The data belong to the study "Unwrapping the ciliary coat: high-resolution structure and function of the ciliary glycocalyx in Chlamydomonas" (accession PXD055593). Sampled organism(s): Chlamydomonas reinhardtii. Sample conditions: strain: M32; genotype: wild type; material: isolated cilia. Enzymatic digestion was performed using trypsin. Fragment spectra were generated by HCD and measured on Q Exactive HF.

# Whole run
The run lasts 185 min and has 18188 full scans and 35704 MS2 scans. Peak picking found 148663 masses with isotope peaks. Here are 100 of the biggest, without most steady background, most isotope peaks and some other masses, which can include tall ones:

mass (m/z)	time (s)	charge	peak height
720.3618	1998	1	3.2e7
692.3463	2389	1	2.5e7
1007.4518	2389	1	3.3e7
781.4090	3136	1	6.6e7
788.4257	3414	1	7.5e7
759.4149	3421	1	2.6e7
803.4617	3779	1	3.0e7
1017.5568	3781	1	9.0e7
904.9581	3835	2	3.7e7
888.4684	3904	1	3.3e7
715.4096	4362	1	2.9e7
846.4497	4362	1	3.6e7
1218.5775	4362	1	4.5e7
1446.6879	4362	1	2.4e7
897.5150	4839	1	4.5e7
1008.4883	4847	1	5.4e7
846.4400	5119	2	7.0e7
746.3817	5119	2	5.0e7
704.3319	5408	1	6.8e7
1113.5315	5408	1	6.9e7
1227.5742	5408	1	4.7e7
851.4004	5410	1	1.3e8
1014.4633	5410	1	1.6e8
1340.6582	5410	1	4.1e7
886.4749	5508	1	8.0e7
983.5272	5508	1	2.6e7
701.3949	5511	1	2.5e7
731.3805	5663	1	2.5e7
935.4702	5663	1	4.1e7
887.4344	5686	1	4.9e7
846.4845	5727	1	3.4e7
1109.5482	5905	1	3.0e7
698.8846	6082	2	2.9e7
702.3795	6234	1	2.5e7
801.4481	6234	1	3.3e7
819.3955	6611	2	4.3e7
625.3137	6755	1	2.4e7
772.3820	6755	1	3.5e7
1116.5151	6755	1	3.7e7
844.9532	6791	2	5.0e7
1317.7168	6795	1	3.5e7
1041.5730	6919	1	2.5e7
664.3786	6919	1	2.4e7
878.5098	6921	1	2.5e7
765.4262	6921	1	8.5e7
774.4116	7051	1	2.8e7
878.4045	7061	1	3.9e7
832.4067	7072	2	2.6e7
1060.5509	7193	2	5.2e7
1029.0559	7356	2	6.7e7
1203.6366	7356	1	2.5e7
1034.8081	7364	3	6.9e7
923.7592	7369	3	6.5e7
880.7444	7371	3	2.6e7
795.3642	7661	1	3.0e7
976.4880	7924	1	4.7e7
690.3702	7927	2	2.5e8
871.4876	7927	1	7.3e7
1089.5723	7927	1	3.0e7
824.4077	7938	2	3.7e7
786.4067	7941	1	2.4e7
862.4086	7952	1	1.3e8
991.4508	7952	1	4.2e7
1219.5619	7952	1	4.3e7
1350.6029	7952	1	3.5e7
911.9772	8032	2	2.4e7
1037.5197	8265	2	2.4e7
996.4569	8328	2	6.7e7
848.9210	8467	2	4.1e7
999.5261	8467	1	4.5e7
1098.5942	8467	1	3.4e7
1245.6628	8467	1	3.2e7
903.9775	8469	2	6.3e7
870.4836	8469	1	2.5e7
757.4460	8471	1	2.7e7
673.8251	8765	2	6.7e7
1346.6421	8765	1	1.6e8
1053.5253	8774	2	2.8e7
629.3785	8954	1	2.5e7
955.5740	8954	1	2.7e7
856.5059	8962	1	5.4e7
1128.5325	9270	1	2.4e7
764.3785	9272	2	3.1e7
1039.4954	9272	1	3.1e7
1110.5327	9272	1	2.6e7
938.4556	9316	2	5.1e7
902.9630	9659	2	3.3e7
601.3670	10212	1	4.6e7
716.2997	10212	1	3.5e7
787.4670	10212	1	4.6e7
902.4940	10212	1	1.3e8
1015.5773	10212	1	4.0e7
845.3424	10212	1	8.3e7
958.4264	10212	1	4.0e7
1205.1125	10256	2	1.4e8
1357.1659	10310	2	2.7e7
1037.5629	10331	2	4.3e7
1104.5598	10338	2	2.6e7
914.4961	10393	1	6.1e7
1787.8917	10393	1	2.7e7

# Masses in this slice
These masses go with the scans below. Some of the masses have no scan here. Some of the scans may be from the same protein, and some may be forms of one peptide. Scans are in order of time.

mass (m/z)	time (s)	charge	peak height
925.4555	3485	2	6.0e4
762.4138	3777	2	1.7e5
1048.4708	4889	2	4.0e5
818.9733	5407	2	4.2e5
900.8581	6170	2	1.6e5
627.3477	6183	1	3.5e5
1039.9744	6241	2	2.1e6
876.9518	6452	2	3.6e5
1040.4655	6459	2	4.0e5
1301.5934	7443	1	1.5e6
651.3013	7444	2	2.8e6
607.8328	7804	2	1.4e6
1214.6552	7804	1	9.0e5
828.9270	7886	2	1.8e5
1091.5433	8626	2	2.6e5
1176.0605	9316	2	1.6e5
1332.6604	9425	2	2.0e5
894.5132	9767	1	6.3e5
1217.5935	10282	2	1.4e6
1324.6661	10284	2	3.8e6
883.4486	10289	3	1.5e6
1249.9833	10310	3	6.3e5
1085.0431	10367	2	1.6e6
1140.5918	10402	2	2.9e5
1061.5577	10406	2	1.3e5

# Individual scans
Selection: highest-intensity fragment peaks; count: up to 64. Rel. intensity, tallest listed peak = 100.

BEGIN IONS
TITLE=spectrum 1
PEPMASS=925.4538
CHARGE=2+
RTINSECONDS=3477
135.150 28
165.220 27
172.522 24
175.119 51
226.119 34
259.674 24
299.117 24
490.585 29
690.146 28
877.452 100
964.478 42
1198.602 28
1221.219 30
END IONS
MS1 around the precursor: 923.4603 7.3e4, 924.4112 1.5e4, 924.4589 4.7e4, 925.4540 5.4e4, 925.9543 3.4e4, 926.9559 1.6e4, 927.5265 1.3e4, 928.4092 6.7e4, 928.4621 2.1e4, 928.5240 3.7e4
Peak assignments: y1 (175.119), internal AGP (226.119), y9 (877.452), y10 (964.478), y12 (1198.602)
Peptide: SAGPGAGPGPHSPGAASVYGR, 0.60; else other, 0.40
Protein: Uncharacterized protein (CHLRE_12g497200v5, A8JGM3), if the peptide is right

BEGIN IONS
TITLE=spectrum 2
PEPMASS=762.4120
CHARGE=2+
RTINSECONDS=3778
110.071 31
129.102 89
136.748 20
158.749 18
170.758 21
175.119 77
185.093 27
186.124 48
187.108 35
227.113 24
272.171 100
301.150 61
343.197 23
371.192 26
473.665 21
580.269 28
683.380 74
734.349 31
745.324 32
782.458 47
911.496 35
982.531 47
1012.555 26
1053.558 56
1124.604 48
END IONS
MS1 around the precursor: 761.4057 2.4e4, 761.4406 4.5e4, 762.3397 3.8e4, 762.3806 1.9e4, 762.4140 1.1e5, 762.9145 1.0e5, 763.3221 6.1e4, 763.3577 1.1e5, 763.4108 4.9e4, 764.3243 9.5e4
Peak assignments: y1 (175.119), b2 (186.124), internal VS (187.108), b3 (301.150), internal KDV (343.197), internal AAEV (371.192), y7 (683.380), y8 (782.458), y9 (911.496), y10 (982.531), y11 (1053.558), y12 (1124.604)
Peptide: GKDVAAAEVPAGPVSR, 0.99
Protein: Uncharacterized protein (CHLRE_01g025400v5, A0A2K3E6E5)

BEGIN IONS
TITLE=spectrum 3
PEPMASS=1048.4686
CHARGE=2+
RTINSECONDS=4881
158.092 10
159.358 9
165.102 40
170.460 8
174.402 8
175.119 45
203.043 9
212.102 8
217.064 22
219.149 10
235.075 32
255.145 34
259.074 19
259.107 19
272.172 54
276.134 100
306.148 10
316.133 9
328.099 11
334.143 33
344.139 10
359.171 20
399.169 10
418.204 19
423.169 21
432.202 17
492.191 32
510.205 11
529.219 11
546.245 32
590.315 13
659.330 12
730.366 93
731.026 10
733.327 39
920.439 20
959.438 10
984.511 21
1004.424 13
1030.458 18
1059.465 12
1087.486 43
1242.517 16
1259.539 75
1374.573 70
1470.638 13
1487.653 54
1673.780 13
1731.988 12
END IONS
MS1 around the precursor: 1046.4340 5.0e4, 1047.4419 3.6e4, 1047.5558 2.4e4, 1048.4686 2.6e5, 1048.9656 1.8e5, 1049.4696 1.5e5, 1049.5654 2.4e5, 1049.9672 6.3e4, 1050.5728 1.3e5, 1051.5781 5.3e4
Peak assignments: y1-NH3 (158.092), y1 (175.119), internal M(ox)S-H2O (217.064), internal M(ox)S (235.075), y2-NH3 (255.145), b2-NH3 (259.107), y2 (272.172), b2 (276.134), internal M(ox)SV-H2O (316.133), internal M(ox)SV (334.143), b3-CH4SO (359.171), b3 (423.169), y3 (432.202), b4-H2O (492.191), b4 (510.205), y4-NH3 (529.219), y4 (546.245), y5 (659.330), y6 (730.366), y8 (959.438), y9 (1087.486), y11-NH3 (1242.517), y11 (1259.539), y12 (1374.573), y13-NH3 (1470.638), y13 (1487.653)
Peptide: FQM(ox)SVIN(deam)GDQNDAINC(cam)PR, 0.99
Protein: Cell wall glycoprotein GP2 (gp2, A1KR25)

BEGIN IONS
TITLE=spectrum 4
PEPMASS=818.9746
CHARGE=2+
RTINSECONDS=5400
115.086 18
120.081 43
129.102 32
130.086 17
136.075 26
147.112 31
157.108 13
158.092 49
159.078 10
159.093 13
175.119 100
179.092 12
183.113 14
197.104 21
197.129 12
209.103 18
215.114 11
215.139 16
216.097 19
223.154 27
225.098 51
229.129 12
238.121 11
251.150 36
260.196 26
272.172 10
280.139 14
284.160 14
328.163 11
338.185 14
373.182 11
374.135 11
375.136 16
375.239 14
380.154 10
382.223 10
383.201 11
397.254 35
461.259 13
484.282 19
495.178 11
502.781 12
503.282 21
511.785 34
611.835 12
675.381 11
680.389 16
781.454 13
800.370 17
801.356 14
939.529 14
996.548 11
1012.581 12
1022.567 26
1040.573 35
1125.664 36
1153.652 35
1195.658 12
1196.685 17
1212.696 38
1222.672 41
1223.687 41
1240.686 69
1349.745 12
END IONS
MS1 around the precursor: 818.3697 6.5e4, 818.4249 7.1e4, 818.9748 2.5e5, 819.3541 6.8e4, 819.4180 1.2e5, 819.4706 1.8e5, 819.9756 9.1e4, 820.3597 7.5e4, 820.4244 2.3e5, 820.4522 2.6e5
Peak assignments: y1-H2O (129.102), y1-NH3 (130.086), y1 (147.112), y2 (260.196), b7-H2O²⁺ (382.223), b3 (383.201), y3 (397.254), b9-H2O²⁺ (461.259), y4 (484.282), b10-H2O²⁺ (511.785), b12-H2O²⁺ (611.835), b7 (781.454), b9 (939.529), a10 (1012.581), b10-H2O (1022.567), b10 (1040.573), a11 (1125.664), b11 (1153.652), a12 (1212.696), b12-H2O (1222.672), b12 (1240.686)
Peptide: RPELALTGTTISHLK, 0.99
Protein: Uncharacterized protein (CHLRE_03g200950v5, A8IXN7)

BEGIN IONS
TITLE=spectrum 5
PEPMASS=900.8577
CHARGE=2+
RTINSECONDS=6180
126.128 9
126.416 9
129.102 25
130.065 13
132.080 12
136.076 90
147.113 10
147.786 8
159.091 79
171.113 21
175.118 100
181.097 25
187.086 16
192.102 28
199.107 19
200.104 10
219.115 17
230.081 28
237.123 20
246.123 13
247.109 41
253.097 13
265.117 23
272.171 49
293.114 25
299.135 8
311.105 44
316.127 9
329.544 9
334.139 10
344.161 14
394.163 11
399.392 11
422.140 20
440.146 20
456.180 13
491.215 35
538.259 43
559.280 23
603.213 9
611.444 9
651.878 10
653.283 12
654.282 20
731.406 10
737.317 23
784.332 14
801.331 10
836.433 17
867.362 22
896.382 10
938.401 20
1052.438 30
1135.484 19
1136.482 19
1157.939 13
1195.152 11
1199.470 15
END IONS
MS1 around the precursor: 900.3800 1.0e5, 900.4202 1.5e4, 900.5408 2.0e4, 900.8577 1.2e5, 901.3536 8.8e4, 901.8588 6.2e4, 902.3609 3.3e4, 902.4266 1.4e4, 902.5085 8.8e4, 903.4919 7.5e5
Peak assignments: immonium Y (136.076), immonium W (159.091), y1 (175.118), a2 (237.123), b2-H2O (247.109), b2 (265.117), b3-H2O (334.139), y4 (538.259), y5 (653.283), y6 (784.332), y7-CH4SO (867.362), y8-CH4SO (938.401), y9-CH4SO (1052.438), y10-CH4SO (1199.470)
Peptide: YTSWM(ox)NAM(ox)MDSFER, 0.85; else other, 0.15
Protein: Cell wall glycoprotein GP2 (gp2, A1KR25)

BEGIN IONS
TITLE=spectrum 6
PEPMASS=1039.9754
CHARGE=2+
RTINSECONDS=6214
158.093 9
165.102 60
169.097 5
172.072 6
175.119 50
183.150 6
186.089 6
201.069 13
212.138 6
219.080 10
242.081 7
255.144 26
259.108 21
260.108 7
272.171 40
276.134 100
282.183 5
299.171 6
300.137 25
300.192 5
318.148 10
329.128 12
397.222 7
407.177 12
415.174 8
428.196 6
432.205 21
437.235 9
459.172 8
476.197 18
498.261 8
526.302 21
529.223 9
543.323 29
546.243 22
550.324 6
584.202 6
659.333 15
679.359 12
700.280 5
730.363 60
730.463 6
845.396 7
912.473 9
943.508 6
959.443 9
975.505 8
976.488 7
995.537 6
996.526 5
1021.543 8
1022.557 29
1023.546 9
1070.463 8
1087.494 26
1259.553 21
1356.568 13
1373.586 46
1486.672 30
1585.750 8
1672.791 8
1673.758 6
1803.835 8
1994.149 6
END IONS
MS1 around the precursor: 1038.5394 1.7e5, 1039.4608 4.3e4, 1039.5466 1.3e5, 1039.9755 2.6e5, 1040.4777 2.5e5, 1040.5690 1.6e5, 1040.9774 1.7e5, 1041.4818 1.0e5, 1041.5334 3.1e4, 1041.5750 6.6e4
Against scan 3, the neutral mass is about 16.99 Da lighter. Recurring here: scan 3's y2, y3, y4, y5, y6, y8, y9 and y11.
Peak assignments: y1-NH3 (158.093), internal NG (172.072), y1 (175.119), internal MS-H2O (201.069), internal MS (219.080), y2-NH3 (255.144), b2-NH3 (259.108), internal QM (260.108), y2 (272.171), b2 (276.134), internal SVI-H2O (282.183), internal AIN (299.171), internal MSV-H2O (300.137), internal SVI (300.192), internal MSV (318.148), b3 (407.177), y3-NH3 (415.174), y3 (432.205), b4-H2O (476.197), y4-NH3 (529.223), y4 (546.243), y5 (659.333), y6 (730.363), y7 (845.396), y8 (959.443), y9-NH3 (1070.463), y9 (1087.494), y11 (1259.553), y12-NH3 (1356.568), y12 (1373.586), y13 (1486.672), y14 (1585.750), y15 (1672.791), y16 (1803.835)
Peptide: FQMSVINGDQNDAINC(cam)PR, 0.99
Protein: Cell wall glycoprotein GP2 (gp2, A1KR25)

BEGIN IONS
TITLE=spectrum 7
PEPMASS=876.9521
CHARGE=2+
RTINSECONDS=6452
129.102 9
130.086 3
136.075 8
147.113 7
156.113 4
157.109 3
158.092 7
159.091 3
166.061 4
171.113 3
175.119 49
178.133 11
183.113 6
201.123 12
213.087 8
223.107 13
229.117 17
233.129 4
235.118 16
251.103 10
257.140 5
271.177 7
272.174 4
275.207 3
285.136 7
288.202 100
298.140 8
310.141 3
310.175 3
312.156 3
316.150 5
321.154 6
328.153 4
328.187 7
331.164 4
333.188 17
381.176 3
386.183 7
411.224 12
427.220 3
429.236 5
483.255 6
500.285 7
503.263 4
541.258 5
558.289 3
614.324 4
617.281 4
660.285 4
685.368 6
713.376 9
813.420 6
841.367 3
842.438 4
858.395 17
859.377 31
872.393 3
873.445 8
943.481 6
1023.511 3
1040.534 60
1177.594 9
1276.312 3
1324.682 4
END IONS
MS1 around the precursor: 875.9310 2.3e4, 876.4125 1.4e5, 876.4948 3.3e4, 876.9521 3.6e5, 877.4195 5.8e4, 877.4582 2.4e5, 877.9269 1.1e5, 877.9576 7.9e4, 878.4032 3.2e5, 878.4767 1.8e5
Peak assignments: y1-H2O (157.109), y1-NH3 (158.092), y1 (175.119), a2 (201.123), internal PD (213.087), b2 (229.117), internal HP (235.118), internal FH-CO (257.140), y2-NH3 (271.177), internal FH (285.136), y2 (288.202), internal DVT-H2O (298.140), b3-H2O (310.175), internal DVT (316.150), b3 (328.187), internal TFH (386.183), b4-H2O (411.224), internal PTEV (427.220), b4 (429.236), y4-NH3 (483.255), y4 (500.285), internal PTEVN (541.258), b5-H2O (558.289), y5 (614.324), y7 (842.438), y8 (943.481), y9-NH3 (1023.511), y9 (1040.534), y10 (1177.594), y11 (1324.682)
Peptide: LDVTFHPTEVNPDIR, 0.99
Protein: Uncharacterized protein (CHLRE_01g025400v5, A0A2K3E6E5)

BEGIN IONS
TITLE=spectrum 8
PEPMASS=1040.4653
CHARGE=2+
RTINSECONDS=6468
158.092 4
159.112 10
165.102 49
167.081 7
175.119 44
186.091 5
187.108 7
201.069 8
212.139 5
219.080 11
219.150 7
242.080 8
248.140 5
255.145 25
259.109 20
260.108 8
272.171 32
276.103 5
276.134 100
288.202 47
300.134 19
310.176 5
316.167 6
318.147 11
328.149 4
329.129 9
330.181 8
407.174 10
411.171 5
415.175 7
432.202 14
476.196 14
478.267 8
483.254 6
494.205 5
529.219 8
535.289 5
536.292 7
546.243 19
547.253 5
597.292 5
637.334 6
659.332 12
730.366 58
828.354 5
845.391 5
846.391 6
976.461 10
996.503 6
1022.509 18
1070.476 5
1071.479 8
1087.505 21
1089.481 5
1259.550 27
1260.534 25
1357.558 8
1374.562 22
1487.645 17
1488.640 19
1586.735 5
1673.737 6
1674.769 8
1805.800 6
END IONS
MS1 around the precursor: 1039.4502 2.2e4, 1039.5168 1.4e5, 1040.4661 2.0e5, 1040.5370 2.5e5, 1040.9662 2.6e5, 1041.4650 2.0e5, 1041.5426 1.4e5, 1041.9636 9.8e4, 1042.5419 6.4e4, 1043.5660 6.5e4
Compared with scan 6, the neutral mass is about 0.98 Da heavier. Recurring here: that scan's y2, y3, y4, y5, y6, y7, y9 and y11. Moved by the same mass: scan 6's y12 to 1374.562, y13 to 1487.645, y14 to 1586.735, y15 to 1673.737.
Peak assignments: y1-NH3 (158.092), internal SV-CO (159.112), y1 (175.119), internal SV (187.108), internal MS-H2O (201.069), internal MS (219.080), a2 (248.140), y2-NH3 (255.145), b2-NH3 (259.109), internal QM (260.108), y2 (272.171), b2 (276.134), internal MSV (318.147), b3 (407.174), y3-NH3 (415.175), y3 (432.202), b4-H2O (476.196), b4 (494.205), y4-NH3 (529.219), y4 (546.243), y5 (659.332), y6 (730.366), y7-NH3 (828.354), y7 (845.391), y7+i (846.391), y9-NH3 (1070.476), y9 (1087.505), y11 (1259.550), y12-NH3 (1357.558), y12 (1374.562), y13 (1487.645), y13+i (1488.640), y14 (1586.735), y15 (1673.737)
Peptide: FQMSVIN(deam)GDQNDAINC(cam)PR, 0.95
Protein: Cell wall glycoprotein GP2 (gp2, A1KR25)

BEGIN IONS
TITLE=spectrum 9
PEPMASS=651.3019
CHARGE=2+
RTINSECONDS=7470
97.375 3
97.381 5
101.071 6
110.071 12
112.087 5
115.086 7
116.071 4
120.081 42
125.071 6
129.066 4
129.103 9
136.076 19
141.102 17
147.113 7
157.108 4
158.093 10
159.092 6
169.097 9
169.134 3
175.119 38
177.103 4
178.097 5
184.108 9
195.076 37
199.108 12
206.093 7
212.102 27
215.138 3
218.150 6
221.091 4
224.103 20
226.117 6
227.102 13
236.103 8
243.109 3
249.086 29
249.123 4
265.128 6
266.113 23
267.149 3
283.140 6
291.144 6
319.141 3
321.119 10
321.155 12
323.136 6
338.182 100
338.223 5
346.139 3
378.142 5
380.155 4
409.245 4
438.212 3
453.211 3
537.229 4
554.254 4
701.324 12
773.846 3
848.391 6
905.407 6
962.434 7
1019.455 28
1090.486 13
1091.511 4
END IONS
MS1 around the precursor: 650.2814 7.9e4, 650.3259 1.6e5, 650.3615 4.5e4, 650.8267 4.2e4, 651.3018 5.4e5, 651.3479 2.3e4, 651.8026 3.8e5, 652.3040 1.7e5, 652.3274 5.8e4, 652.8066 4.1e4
Peak assignments: internal AG-CO (101.071), immonium R-NH3 (112.087), immonium F (120.081), internal AG (129.066), immonium Y (136.076), internal PA-CO (141.102), y1-H2O (157.108), y1-NH3 (158.093), internal PA (169.097), y1 (175.119), a2 (184.108), b2-NH3 (195.076), b2 (212.102), internal PAG (226.117), internal AGGG (243.109), internal FT (249.123), b3-H2O (265.128), b3-NH3 (266.113), b3 (283.140), internal GGGF (319.141), y2-NH3 (321.155), b4-NH3 (323.136), y2 (338.182), b5-NH3 (380.155), y3 (453.211), y4-NH3 (537.229), y4 (554.254), y5 (701.324), y6 (848.391), y7 (905.407), y8 (962.434), y9 (1019.455), y10 (1090.486)
Peptide: NPAGGGFFTDYR, 0.99
Protein: Cell wall glycoprotein GP2 (gp2, A1KR25)

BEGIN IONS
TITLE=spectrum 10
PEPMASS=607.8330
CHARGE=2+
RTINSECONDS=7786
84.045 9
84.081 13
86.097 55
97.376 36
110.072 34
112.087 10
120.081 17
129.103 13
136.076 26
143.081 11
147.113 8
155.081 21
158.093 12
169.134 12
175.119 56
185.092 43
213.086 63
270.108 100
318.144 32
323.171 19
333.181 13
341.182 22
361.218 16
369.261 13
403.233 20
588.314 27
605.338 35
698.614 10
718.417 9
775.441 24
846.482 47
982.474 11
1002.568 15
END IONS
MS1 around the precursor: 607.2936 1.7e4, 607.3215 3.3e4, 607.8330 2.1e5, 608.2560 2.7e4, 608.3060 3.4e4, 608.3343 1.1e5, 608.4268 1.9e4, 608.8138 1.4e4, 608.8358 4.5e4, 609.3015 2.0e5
Peak assignments: immonium L/I (86.097), immonium R-NH3 (112.087), immonium Y (136.076), internal PG (155.081), y1-NH3 (158.093), y1 (175.119), a2 (185.092), b2 (213.086), b3 (270.108), internal PGY (318.144), y5-NH3 (588.314), y5 (605.338), y6 (718.417), y7 (775.441), y8 (846.482), y10 (1002.568)
Peptide: PDGVAGLPGYIR, 0.99
Protein: Cell wall glycoprotein GP2 (gp2, A1KR25)

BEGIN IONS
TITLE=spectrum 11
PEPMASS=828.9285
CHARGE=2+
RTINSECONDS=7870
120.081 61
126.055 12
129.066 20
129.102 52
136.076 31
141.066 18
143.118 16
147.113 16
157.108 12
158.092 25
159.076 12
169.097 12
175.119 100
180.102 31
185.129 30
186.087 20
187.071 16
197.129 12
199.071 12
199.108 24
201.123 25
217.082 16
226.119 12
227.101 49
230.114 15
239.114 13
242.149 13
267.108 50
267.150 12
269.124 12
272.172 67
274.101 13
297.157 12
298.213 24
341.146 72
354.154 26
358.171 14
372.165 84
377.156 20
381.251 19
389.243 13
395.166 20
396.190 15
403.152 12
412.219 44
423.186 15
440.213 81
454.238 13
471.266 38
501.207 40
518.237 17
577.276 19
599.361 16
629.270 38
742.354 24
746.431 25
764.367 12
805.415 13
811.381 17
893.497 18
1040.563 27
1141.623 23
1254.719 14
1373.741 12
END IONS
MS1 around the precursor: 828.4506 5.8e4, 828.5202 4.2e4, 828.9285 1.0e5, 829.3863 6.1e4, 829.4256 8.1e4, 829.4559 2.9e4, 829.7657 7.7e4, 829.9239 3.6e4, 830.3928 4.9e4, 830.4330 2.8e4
Peak assignments: immonium F (120.081), y1-H2O (157.108), y1-NH3 (158.092), y1 (175.119), b2-H2O (199.071), b2 (217.082), internal SAD (274.101), internal PQA (297.157), internal TFF (396.190), b4 (403.152), y4-NH3 (454.238), y4 (471.266), y5 (599.361), y6 (746.431), y7 (893.497), y8 (1040.563), y9 (1141.623)
Peptide: ESADLTFFFKPQAR, 0.99
Protein: Uncharacterized protein (CHLRE_01g025400v5, A0A2K3E6E5)

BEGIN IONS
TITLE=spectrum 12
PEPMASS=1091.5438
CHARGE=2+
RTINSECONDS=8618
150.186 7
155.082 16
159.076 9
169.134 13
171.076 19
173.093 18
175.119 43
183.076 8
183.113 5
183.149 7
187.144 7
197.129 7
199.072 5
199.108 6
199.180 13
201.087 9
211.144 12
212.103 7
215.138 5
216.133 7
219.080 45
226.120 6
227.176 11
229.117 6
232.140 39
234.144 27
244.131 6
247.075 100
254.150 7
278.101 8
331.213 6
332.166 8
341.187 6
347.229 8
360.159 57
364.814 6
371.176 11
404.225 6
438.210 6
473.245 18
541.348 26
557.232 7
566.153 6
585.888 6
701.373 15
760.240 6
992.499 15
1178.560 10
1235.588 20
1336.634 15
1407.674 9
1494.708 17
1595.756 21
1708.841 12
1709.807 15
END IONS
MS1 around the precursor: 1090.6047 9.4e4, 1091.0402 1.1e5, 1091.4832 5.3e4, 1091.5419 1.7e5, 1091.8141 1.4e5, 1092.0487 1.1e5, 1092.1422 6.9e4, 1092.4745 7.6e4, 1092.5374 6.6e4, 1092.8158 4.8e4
Peak assignments: internal AT-H2O (155.082), internal SA (159.076), internal AT (173.093), y1 (175.119), internal PL-CO (183.149), internal LT-CO (187.144), internal LT-H2O (197.129), internal LI-CO (199.180), internal PL (211.144), internal LT (215.138), a2 (219.080), internal LI (227.176), y2 (232.140), b2 (247.075), y3 (331.213), a3 (332.166), b3 (360.159), internal C(cam)PL (371.176), b4 (473.245), y5 (541.348), y6 (701.373), y8 (992.499), y10 (1178.560), y11 (1235.588), y12 (1336.634), y13 (1407.674), y14 (1494.708), y15 (1595.756), y16 (1708.841)
Peptide: DMLILTSATGGEYQC(cam)PLVGR selected as M+1, 0.99
Protein: Uncharacterized protein (CHLRE_01g025400v5, A0A2K3E6E5)

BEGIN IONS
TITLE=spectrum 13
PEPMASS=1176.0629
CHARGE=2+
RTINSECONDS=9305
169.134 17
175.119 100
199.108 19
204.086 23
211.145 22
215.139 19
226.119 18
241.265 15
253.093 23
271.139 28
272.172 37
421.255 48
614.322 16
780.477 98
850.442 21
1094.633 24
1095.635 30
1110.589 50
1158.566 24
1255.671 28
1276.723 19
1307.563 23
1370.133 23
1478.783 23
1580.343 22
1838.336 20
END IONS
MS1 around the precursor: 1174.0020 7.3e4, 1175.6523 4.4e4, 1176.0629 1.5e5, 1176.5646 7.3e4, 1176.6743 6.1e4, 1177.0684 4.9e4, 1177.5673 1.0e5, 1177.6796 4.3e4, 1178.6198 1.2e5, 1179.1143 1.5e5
Peak assignments: y1 (175.119), b3 (271.139), y3 (421.255), y8 (850.442), y10 (1110.589)
Peptide: AAQQSAHDAVM(ox)DFILSGGDFVR, 0.60; else other, 0.40
Protein: Cell wall glycoprotein GP2 (gp2, A1KR25), if the peptide is right

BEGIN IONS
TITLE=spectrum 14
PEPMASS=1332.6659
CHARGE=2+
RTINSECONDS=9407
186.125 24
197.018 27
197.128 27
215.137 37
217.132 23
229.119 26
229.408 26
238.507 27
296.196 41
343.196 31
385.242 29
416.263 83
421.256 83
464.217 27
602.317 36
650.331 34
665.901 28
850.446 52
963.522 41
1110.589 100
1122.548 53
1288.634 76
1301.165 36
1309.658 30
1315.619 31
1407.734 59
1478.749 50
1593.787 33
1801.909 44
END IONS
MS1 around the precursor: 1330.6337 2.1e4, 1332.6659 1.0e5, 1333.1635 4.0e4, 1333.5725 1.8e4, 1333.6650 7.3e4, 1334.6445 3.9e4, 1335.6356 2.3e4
Peak assignments: b2-H2O (197.128), b2 (215.137), b3-H2O (296.196), internal TVAA (343.196), b4 (385.242), y3 (421.256), y6 (650.331), y8 (850.446), y9 (963.522), y10 (1110.589), b11 (1122.548), y14-CH4SO (1478.749), y15-CH4SO (1593.787)
Peptide: ITVAAQQSAHDAVM(ox)DFILSGGDFVR, 0.90
Protein: Cell wall glycoprotein GP2 (gp2, A1KR25)

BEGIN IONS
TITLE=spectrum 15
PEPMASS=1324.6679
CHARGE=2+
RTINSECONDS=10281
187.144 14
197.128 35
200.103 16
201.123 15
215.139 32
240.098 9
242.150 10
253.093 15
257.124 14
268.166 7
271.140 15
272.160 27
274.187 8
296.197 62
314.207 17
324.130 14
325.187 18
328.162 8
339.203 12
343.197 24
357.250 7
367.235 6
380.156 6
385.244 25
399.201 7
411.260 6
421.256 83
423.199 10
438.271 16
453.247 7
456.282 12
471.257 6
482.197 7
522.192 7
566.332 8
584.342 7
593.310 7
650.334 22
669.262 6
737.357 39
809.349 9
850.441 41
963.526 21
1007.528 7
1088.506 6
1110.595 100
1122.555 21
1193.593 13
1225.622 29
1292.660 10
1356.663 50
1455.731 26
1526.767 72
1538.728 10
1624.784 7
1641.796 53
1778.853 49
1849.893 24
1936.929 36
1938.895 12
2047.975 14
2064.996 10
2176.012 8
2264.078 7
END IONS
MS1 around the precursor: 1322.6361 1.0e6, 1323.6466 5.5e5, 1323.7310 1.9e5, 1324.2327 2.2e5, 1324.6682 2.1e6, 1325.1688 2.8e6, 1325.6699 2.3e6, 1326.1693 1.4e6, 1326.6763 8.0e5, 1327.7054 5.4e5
Compared with scan 14, this peptide measures about 16.00 Da lighter. Shared peaks include that scan's b2, b4, b11, y3, y8, y9 and y10.
Peak assignments: a2 (187.144), b2-H2O (197.128), internal AQ (200.103), internal TV (201.123), b2 (215.139), internal VAA (242.150), internal HD (253.093), internal QQ (257.124), internal AAQ (271.140), internal TVA (272.160), y2 (274.187), b3-H2O (296.197), b3 (314.207), internal AHD (324.130), internal AQQ (328.162), internal TVAA (343.197), a4 (357.250), b4-H2O (367.235), b4 (385.244), internal AAQQ (399.201), y3 (421.256), internal HDAV (423.199), b5-H2O (438.271), b5 (456.282), b6-H2O (566.332), b6 (584.342), y5 (593.310), y7 (737.357), y8 (850.441), y9 (963.526), b10 (1007.528), y20-NH3²⁺ (1088.506), y10 (1110.595), b11 (1122.555), b12 (1193.593), y11 (1225.622), b13 (1292.660), y12 (1356.663), y13 (1455.731), y14 (1526.767), b15 (1538.728), y15 (1641.796), y16 (1778.853), y17 (1849.893), y18 (1936.929), y19 (2064.996), y20-NH3 (2176.012), y21 (2264.078)
Peptide: ITVAAQQSAHDAVMDFILSGGDFVR, 0.99
Protein: Cell wall glycoprotein GP2 (gp2, A1KR25)

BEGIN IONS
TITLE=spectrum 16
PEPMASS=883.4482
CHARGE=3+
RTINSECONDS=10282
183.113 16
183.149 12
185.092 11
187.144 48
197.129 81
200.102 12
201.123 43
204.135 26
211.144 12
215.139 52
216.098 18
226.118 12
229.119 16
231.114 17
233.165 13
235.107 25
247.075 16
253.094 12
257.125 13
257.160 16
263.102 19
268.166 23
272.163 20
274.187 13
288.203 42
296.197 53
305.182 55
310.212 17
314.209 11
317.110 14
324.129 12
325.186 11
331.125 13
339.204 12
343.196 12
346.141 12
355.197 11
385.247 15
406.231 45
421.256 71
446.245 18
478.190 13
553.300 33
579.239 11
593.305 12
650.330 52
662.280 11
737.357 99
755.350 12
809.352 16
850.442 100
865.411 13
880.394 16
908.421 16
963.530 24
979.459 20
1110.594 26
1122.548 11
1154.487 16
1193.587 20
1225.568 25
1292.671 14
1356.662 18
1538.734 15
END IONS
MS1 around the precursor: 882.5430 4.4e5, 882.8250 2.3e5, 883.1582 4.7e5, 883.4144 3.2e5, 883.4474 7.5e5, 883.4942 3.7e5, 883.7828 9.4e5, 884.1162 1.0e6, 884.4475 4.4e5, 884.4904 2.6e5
The same neutral mass as scan 15, at another charge and at about the same time. Recurring here: that scan's y2, y3, y5, y7, y8, y9, y10 and y12.
Peak assignments: internal TV-H2O (183.113), a2 (187.144), b2-H2O (197.129), internal AQ (200.102), internal TV (201.123), b2 (215.139), internal QS (216.098), internal DF-CO (235.107), internal MD (247.075), internal HD (253.094), internal QQ (257.125), y2-NH3 (257.160), internal DF (263.102), internal TVA (272.163), y2 (274.187), b3-H2O (296.197), b3 (314.209), internal SGGD (317.110), internal AHD (324.129), internal TVAA (343.196), internal VMD (346.141), b4 (385.247), y3 (421.256), y5 (593.305), y6 (650.330), y7 (737.357), y8 (850.442), y9 (963.530), y10 (1110.594), b11 (1122.548), b12 (1193.587), b13 (1292.671), y12 (1356.662), b15 (1538.734)
Peptide: ITVAAQQSAHDAVMDFILSGGDFVR, 0.99
Protein: Cell wall glycoprotein GP2 (gp2, A1KR25)

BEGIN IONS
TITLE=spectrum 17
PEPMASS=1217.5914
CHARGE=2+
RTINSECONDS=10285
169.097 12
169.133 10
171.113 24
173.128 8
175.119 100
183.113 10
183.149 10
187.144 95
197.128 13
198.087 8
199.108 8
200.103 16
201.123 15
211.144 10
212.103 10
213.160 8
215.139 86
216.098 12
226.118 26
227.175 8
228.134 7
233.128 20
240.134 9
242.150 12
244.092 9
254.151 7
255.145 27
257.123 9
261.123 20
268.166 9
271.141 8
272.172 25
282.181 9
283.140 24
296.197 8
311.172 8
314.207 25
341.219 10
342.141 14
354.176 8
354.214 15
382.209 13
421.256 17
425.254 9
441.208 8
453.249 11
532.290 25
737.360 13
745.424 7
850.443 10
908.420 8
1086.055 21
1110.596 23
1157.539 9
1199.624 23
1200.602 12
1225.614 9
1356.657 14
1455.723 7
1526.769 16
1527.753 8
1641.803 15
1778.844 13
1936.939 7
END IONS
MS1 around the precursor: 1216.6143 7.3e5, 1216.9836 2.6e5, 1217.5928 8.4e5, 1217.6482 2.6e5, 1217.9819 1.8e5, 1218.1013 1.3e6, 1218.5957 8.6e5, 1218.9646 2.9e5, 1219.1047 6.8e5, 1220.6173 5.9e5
Against scan 15, the neutral mass is about 214.15 Da lighter. The two peak together, so the shorter may have broken off the longer in the ion source. Shared peaks include scan 15's y10, y11, y12, y13, y14, y15, y16 and y18. Moved by the same mass: scan 15's b11 to 908.420 (b9 here).
Peak assignments: b2 (171.113), y1 (175.119), b3 (242.150), internal AAQ (271.141), internal ILS-H2O (296.197), internal ILS (314.207), y3 (421.256), y7 (737.360), y8 (850.443), b9 (908.420), y10 (1110.596), y11 (1225.614), y12 (1356.657), y13 (1455.723), y14 (1526.769), y15 (1641.803), y16 (1778.844), y18 (1936.939)
Peptide: VAAQQSAHDAVMDFILSGGDFVR, 0.99
Protein: Cell wall glycoprotein GP2 (gp2, A1KR25)

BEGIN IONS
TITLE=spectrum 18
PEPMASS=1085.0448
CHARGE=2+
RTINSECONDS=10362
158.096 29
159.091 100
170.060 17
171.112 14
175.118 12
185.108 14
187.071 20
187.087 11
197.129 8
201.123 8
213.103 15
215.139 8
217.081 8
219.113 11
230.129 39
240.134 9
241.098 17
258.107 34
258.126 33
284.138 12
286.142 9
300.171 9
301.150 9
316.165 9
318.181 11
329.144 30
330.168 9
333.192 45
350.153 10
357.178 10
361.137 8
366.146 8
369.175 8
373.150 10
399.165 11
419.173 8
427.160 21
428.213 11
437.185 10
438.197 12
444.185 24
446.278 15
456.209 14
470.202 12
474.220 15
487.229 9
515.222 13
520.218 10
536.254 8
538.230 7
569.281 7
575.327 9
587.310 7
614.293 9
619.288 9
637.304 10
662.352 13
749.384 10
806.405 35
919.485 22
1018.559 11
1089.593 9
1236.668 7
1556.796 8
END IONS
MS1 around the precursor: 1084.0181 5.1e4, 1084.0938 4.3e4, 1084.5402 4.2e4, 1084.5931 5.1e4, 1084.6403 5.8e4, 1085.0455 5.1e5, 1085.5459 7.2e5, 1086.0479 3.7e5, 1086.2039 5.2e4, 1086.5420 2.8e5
Peak assignments: immonium W (159.091), internal AV (171.112), internal AD (187.071), internal VT (201.123), internal SE (217.081), internal FA (219.113), a2 (230.129), internal AAD (258.107), b2 (258.126), internal DAV (286.142), internal LW (300.171), y2-NH3 (316.165), internal FAV (318.181), internal AADA (329.144), internal SEL (330.168), y2 (333.192), internal MFA (350.153), internal ADAV (357.178), internal GSSE (361.137), internal SMF (366.146), internal SMFA (437.185), b4 (444.185), y3 (446.278), a5 (487.229), b5 (515.222), y4 (575.327), b6 (614.293), y5 (662.352), y6 (749.384), y7 (806.405), y8 (919.485), y9 (1018.559), y10 (1089.593), y11 (1236.668)
Peptide: WAADAVTSMFAVLGSSELWK, 0.99
Protein: Cell wall glycoprotein GP2 (gp2, A1KR25)

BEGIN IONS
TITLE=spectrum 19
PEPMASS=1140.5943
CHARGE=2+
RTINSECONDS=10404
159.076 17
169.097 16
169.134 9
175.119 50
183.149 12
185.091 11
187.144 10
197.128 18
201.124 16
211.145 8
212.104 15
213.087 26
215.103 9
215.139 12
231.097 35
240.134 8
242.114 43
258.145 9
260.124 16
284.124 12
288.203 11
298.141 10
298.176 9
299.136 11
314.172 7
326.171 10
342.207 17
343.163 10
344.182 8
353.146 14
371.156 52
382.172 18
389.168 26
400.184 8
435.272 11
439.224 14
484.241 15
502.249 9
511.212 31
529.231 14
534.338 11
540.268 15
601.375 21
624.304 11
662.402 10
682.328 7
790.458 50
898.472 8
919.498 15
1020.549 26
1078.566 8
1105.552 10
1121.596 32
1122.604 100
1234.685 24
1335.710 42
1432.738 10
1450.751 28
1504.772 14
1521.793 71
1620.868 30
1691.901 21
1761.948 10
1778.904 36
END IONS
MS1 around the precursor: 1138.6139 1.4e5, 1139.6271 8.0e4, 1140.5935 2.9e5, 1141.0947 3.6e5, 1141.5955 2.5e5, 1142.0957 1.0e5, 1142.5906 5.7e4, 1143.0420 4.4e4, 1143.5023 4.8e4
Peak assignments: b2 (159.076), y1 (175.119), internal TL-CO (187.144), internal TL-H2O (197.128), internal IS (201.124), internal TE-H2O (213.087), internal TL (215.139), internal TE (231.097), internal SAV-H2O (240.134), b3-H2O (242.114), internal SAV (258.145), b3 (260.124), y2 (288.203), internal TEI-H2O (326.171), internal TEI (344.182), b4-H2O (371.156), b4 (389.168), y3 (435.272), b5-H2O (484.241), b5 (502.249), y4 (534.338), y5 (662.402), y7 (790.458), y8 (919.498), y9 (1020.549), y10 (1121.596), y11 (1234.685), y13-H2O (1432.738), y13 (1450.751), y14-NH3 (1504.772), y14 (1521.793), y15 (1620.868), y16 (1691.901)
Peptide: SATEISAVADTLTTEGAQVFLR, 0.99
Protein: Cell wall glycoprotein GP2 (gp2, A1KR25)

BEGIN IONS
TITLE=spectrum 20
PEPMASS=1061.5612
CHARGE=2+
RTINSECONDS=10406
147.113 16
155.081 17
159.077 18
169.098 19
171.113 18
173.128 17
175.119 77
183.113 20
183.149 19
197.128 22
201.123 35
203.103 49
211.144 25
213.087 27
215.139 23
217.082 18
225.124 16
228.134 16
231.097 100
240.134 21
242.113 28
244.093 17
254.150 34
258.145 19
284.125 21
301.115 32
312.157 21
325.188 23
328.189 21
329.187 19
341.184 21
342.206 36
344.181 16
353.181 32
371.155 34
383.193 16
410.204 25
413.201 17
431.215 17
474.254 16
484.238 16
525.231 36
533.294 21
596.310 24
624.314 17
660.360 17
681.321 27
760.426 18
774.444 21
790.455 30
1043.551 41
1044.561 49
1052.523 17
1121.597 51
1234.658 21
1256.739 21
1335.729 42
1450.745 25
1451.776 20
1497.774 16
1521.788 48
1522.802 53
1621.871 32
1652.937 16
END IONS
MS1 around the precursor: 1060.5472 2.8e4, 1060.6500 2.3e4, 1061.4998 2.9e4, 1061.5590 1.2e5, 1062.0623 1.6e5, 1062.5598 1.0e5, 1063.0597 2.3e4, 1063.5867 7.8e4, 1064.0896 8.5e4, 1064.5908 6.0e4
Relative to scan 19, the neutral mass is about 158.07 Da lighter. Shared peaks include that scan's y1, y7, y10, y11, y13 and y14. Moved by the same mass: that scan's b4 to 231.097 (b2 here), b5 to 344.181 (b3 here).
Peak assignments: y1 (175.119), a2 (203.103), b2-H2O (213.087), b2 (231.097), internal SAV-H2O (240.134), internal SAV (258.145), b3 (344.181), b4-H2O (413.201), b4 (431.215), b5-H2O (484.238), y7 (790.455), y10 (1121.597), y11 (1234.658), y12 (1335.729), y13 (1450.745), y14 (1521.788), y14+i (1522.802)
Peptide: TEISAVADTLTTEGAQVFLR, 0.99
Protein: Cell wall glycoprotein GP2 (gp2, A1KR25)

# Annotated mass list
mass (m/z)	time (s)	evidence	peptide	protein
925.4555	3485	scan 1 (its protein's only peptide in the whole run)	SAGPGAGPGPHSPGAASVYGR (uncertain)	Uncharacterized protein (A8JGM3), if the peptide is right (rests on one peptide)
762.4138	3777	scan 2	GKDVAAAEVPAGPVSR	Uncharacterized protein (A0A2K3E6E5)
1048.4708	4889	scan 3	FQM(ox)SVIN(deam)GDQNDAINC(cam)PR	gp2
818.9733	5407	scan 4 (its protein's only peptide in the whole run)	RPELALTGTTISHLK	Uncharacterized protein (A8IXN7) (rests on one peptide)
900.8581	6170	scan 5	YTSWM(ox)NAM(ox)MDSFER	gp2
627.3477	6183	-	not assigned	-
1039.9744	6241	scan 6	FQMSVINGDQNDAINC(cam)PR	gp2
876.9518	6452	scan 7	LDVTFHPTEVNPDIR	Uncharacterized protein (A0A2K3E6E5)
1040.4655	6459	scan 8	FQMSVIN(deam)GDQNDAINC(cam)PR	gp2
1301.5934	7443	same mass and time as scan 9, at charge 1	NPAGGGFFTDYR	gp2
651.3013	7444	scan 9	NPAGGGFFTDYR	gp2
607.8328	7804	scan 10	PDGVAGLPGYIR	gp2
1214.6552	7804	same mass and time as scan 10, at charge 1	PDGVAGLPGYIR	gp2
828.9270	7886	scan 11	ESADLTFFFKPQAR	Uncharacterized protein (A0A2K3E6E5)
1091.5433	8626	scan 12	DMLILTSATGGEYQC(cam)PLVGR selected as M+1	Uncharacterized protein (A0A2K3E6E5)
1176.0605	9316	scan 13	AAQQSAHDAVM(ox)DFILSGGDFVR (uncertain)	gp2, if the peptide is right
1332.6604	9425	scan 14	ITVAAQQSAHDAVM(ox)DFILSGGDFVR	gp2
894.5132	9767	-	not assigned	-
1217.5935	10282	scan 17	VAAQQSAHDAVMDFILSGGDFVR	gp2
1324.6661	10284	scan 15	ITVAAQQSAHDAVMDFILSGGDFVR	gp2
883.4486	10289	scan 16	ITVAAQQSAHDAVMDFILSGGDFVR	gp2
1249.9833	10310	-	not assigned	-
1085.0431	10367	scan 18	WAADAVTSMFAVLGSSELWK	gp2
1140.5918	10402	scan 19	SATEISAVADTLTTEGAQVFLR	gp2
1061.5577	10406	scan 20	TEISAVADTLTTEGAQVFLR	gp2

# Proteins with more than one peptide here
- Scans 2, 7, 11 and 12: 4 peptides of Uncharacterized protein (CHLRE_01g025400v5, A0A2K3E6E5). These scans cover residues 4274-4287, 4380-4394, 4801-4820 and 4892-4907 of its 4929 residues.
- Scans 3, 5, 6, 8, 9, 10, 14, 15, 16, 17, 18, 19 and 20: 9 peptides of Cell wall glycoprotein GP2 (gp2, A1KR25). These scans cover residues 433-452, 533-544, 678-699, 823-854, 919-930 and 1142-1166 of its 1226 residues. Scan 13 may belong here too.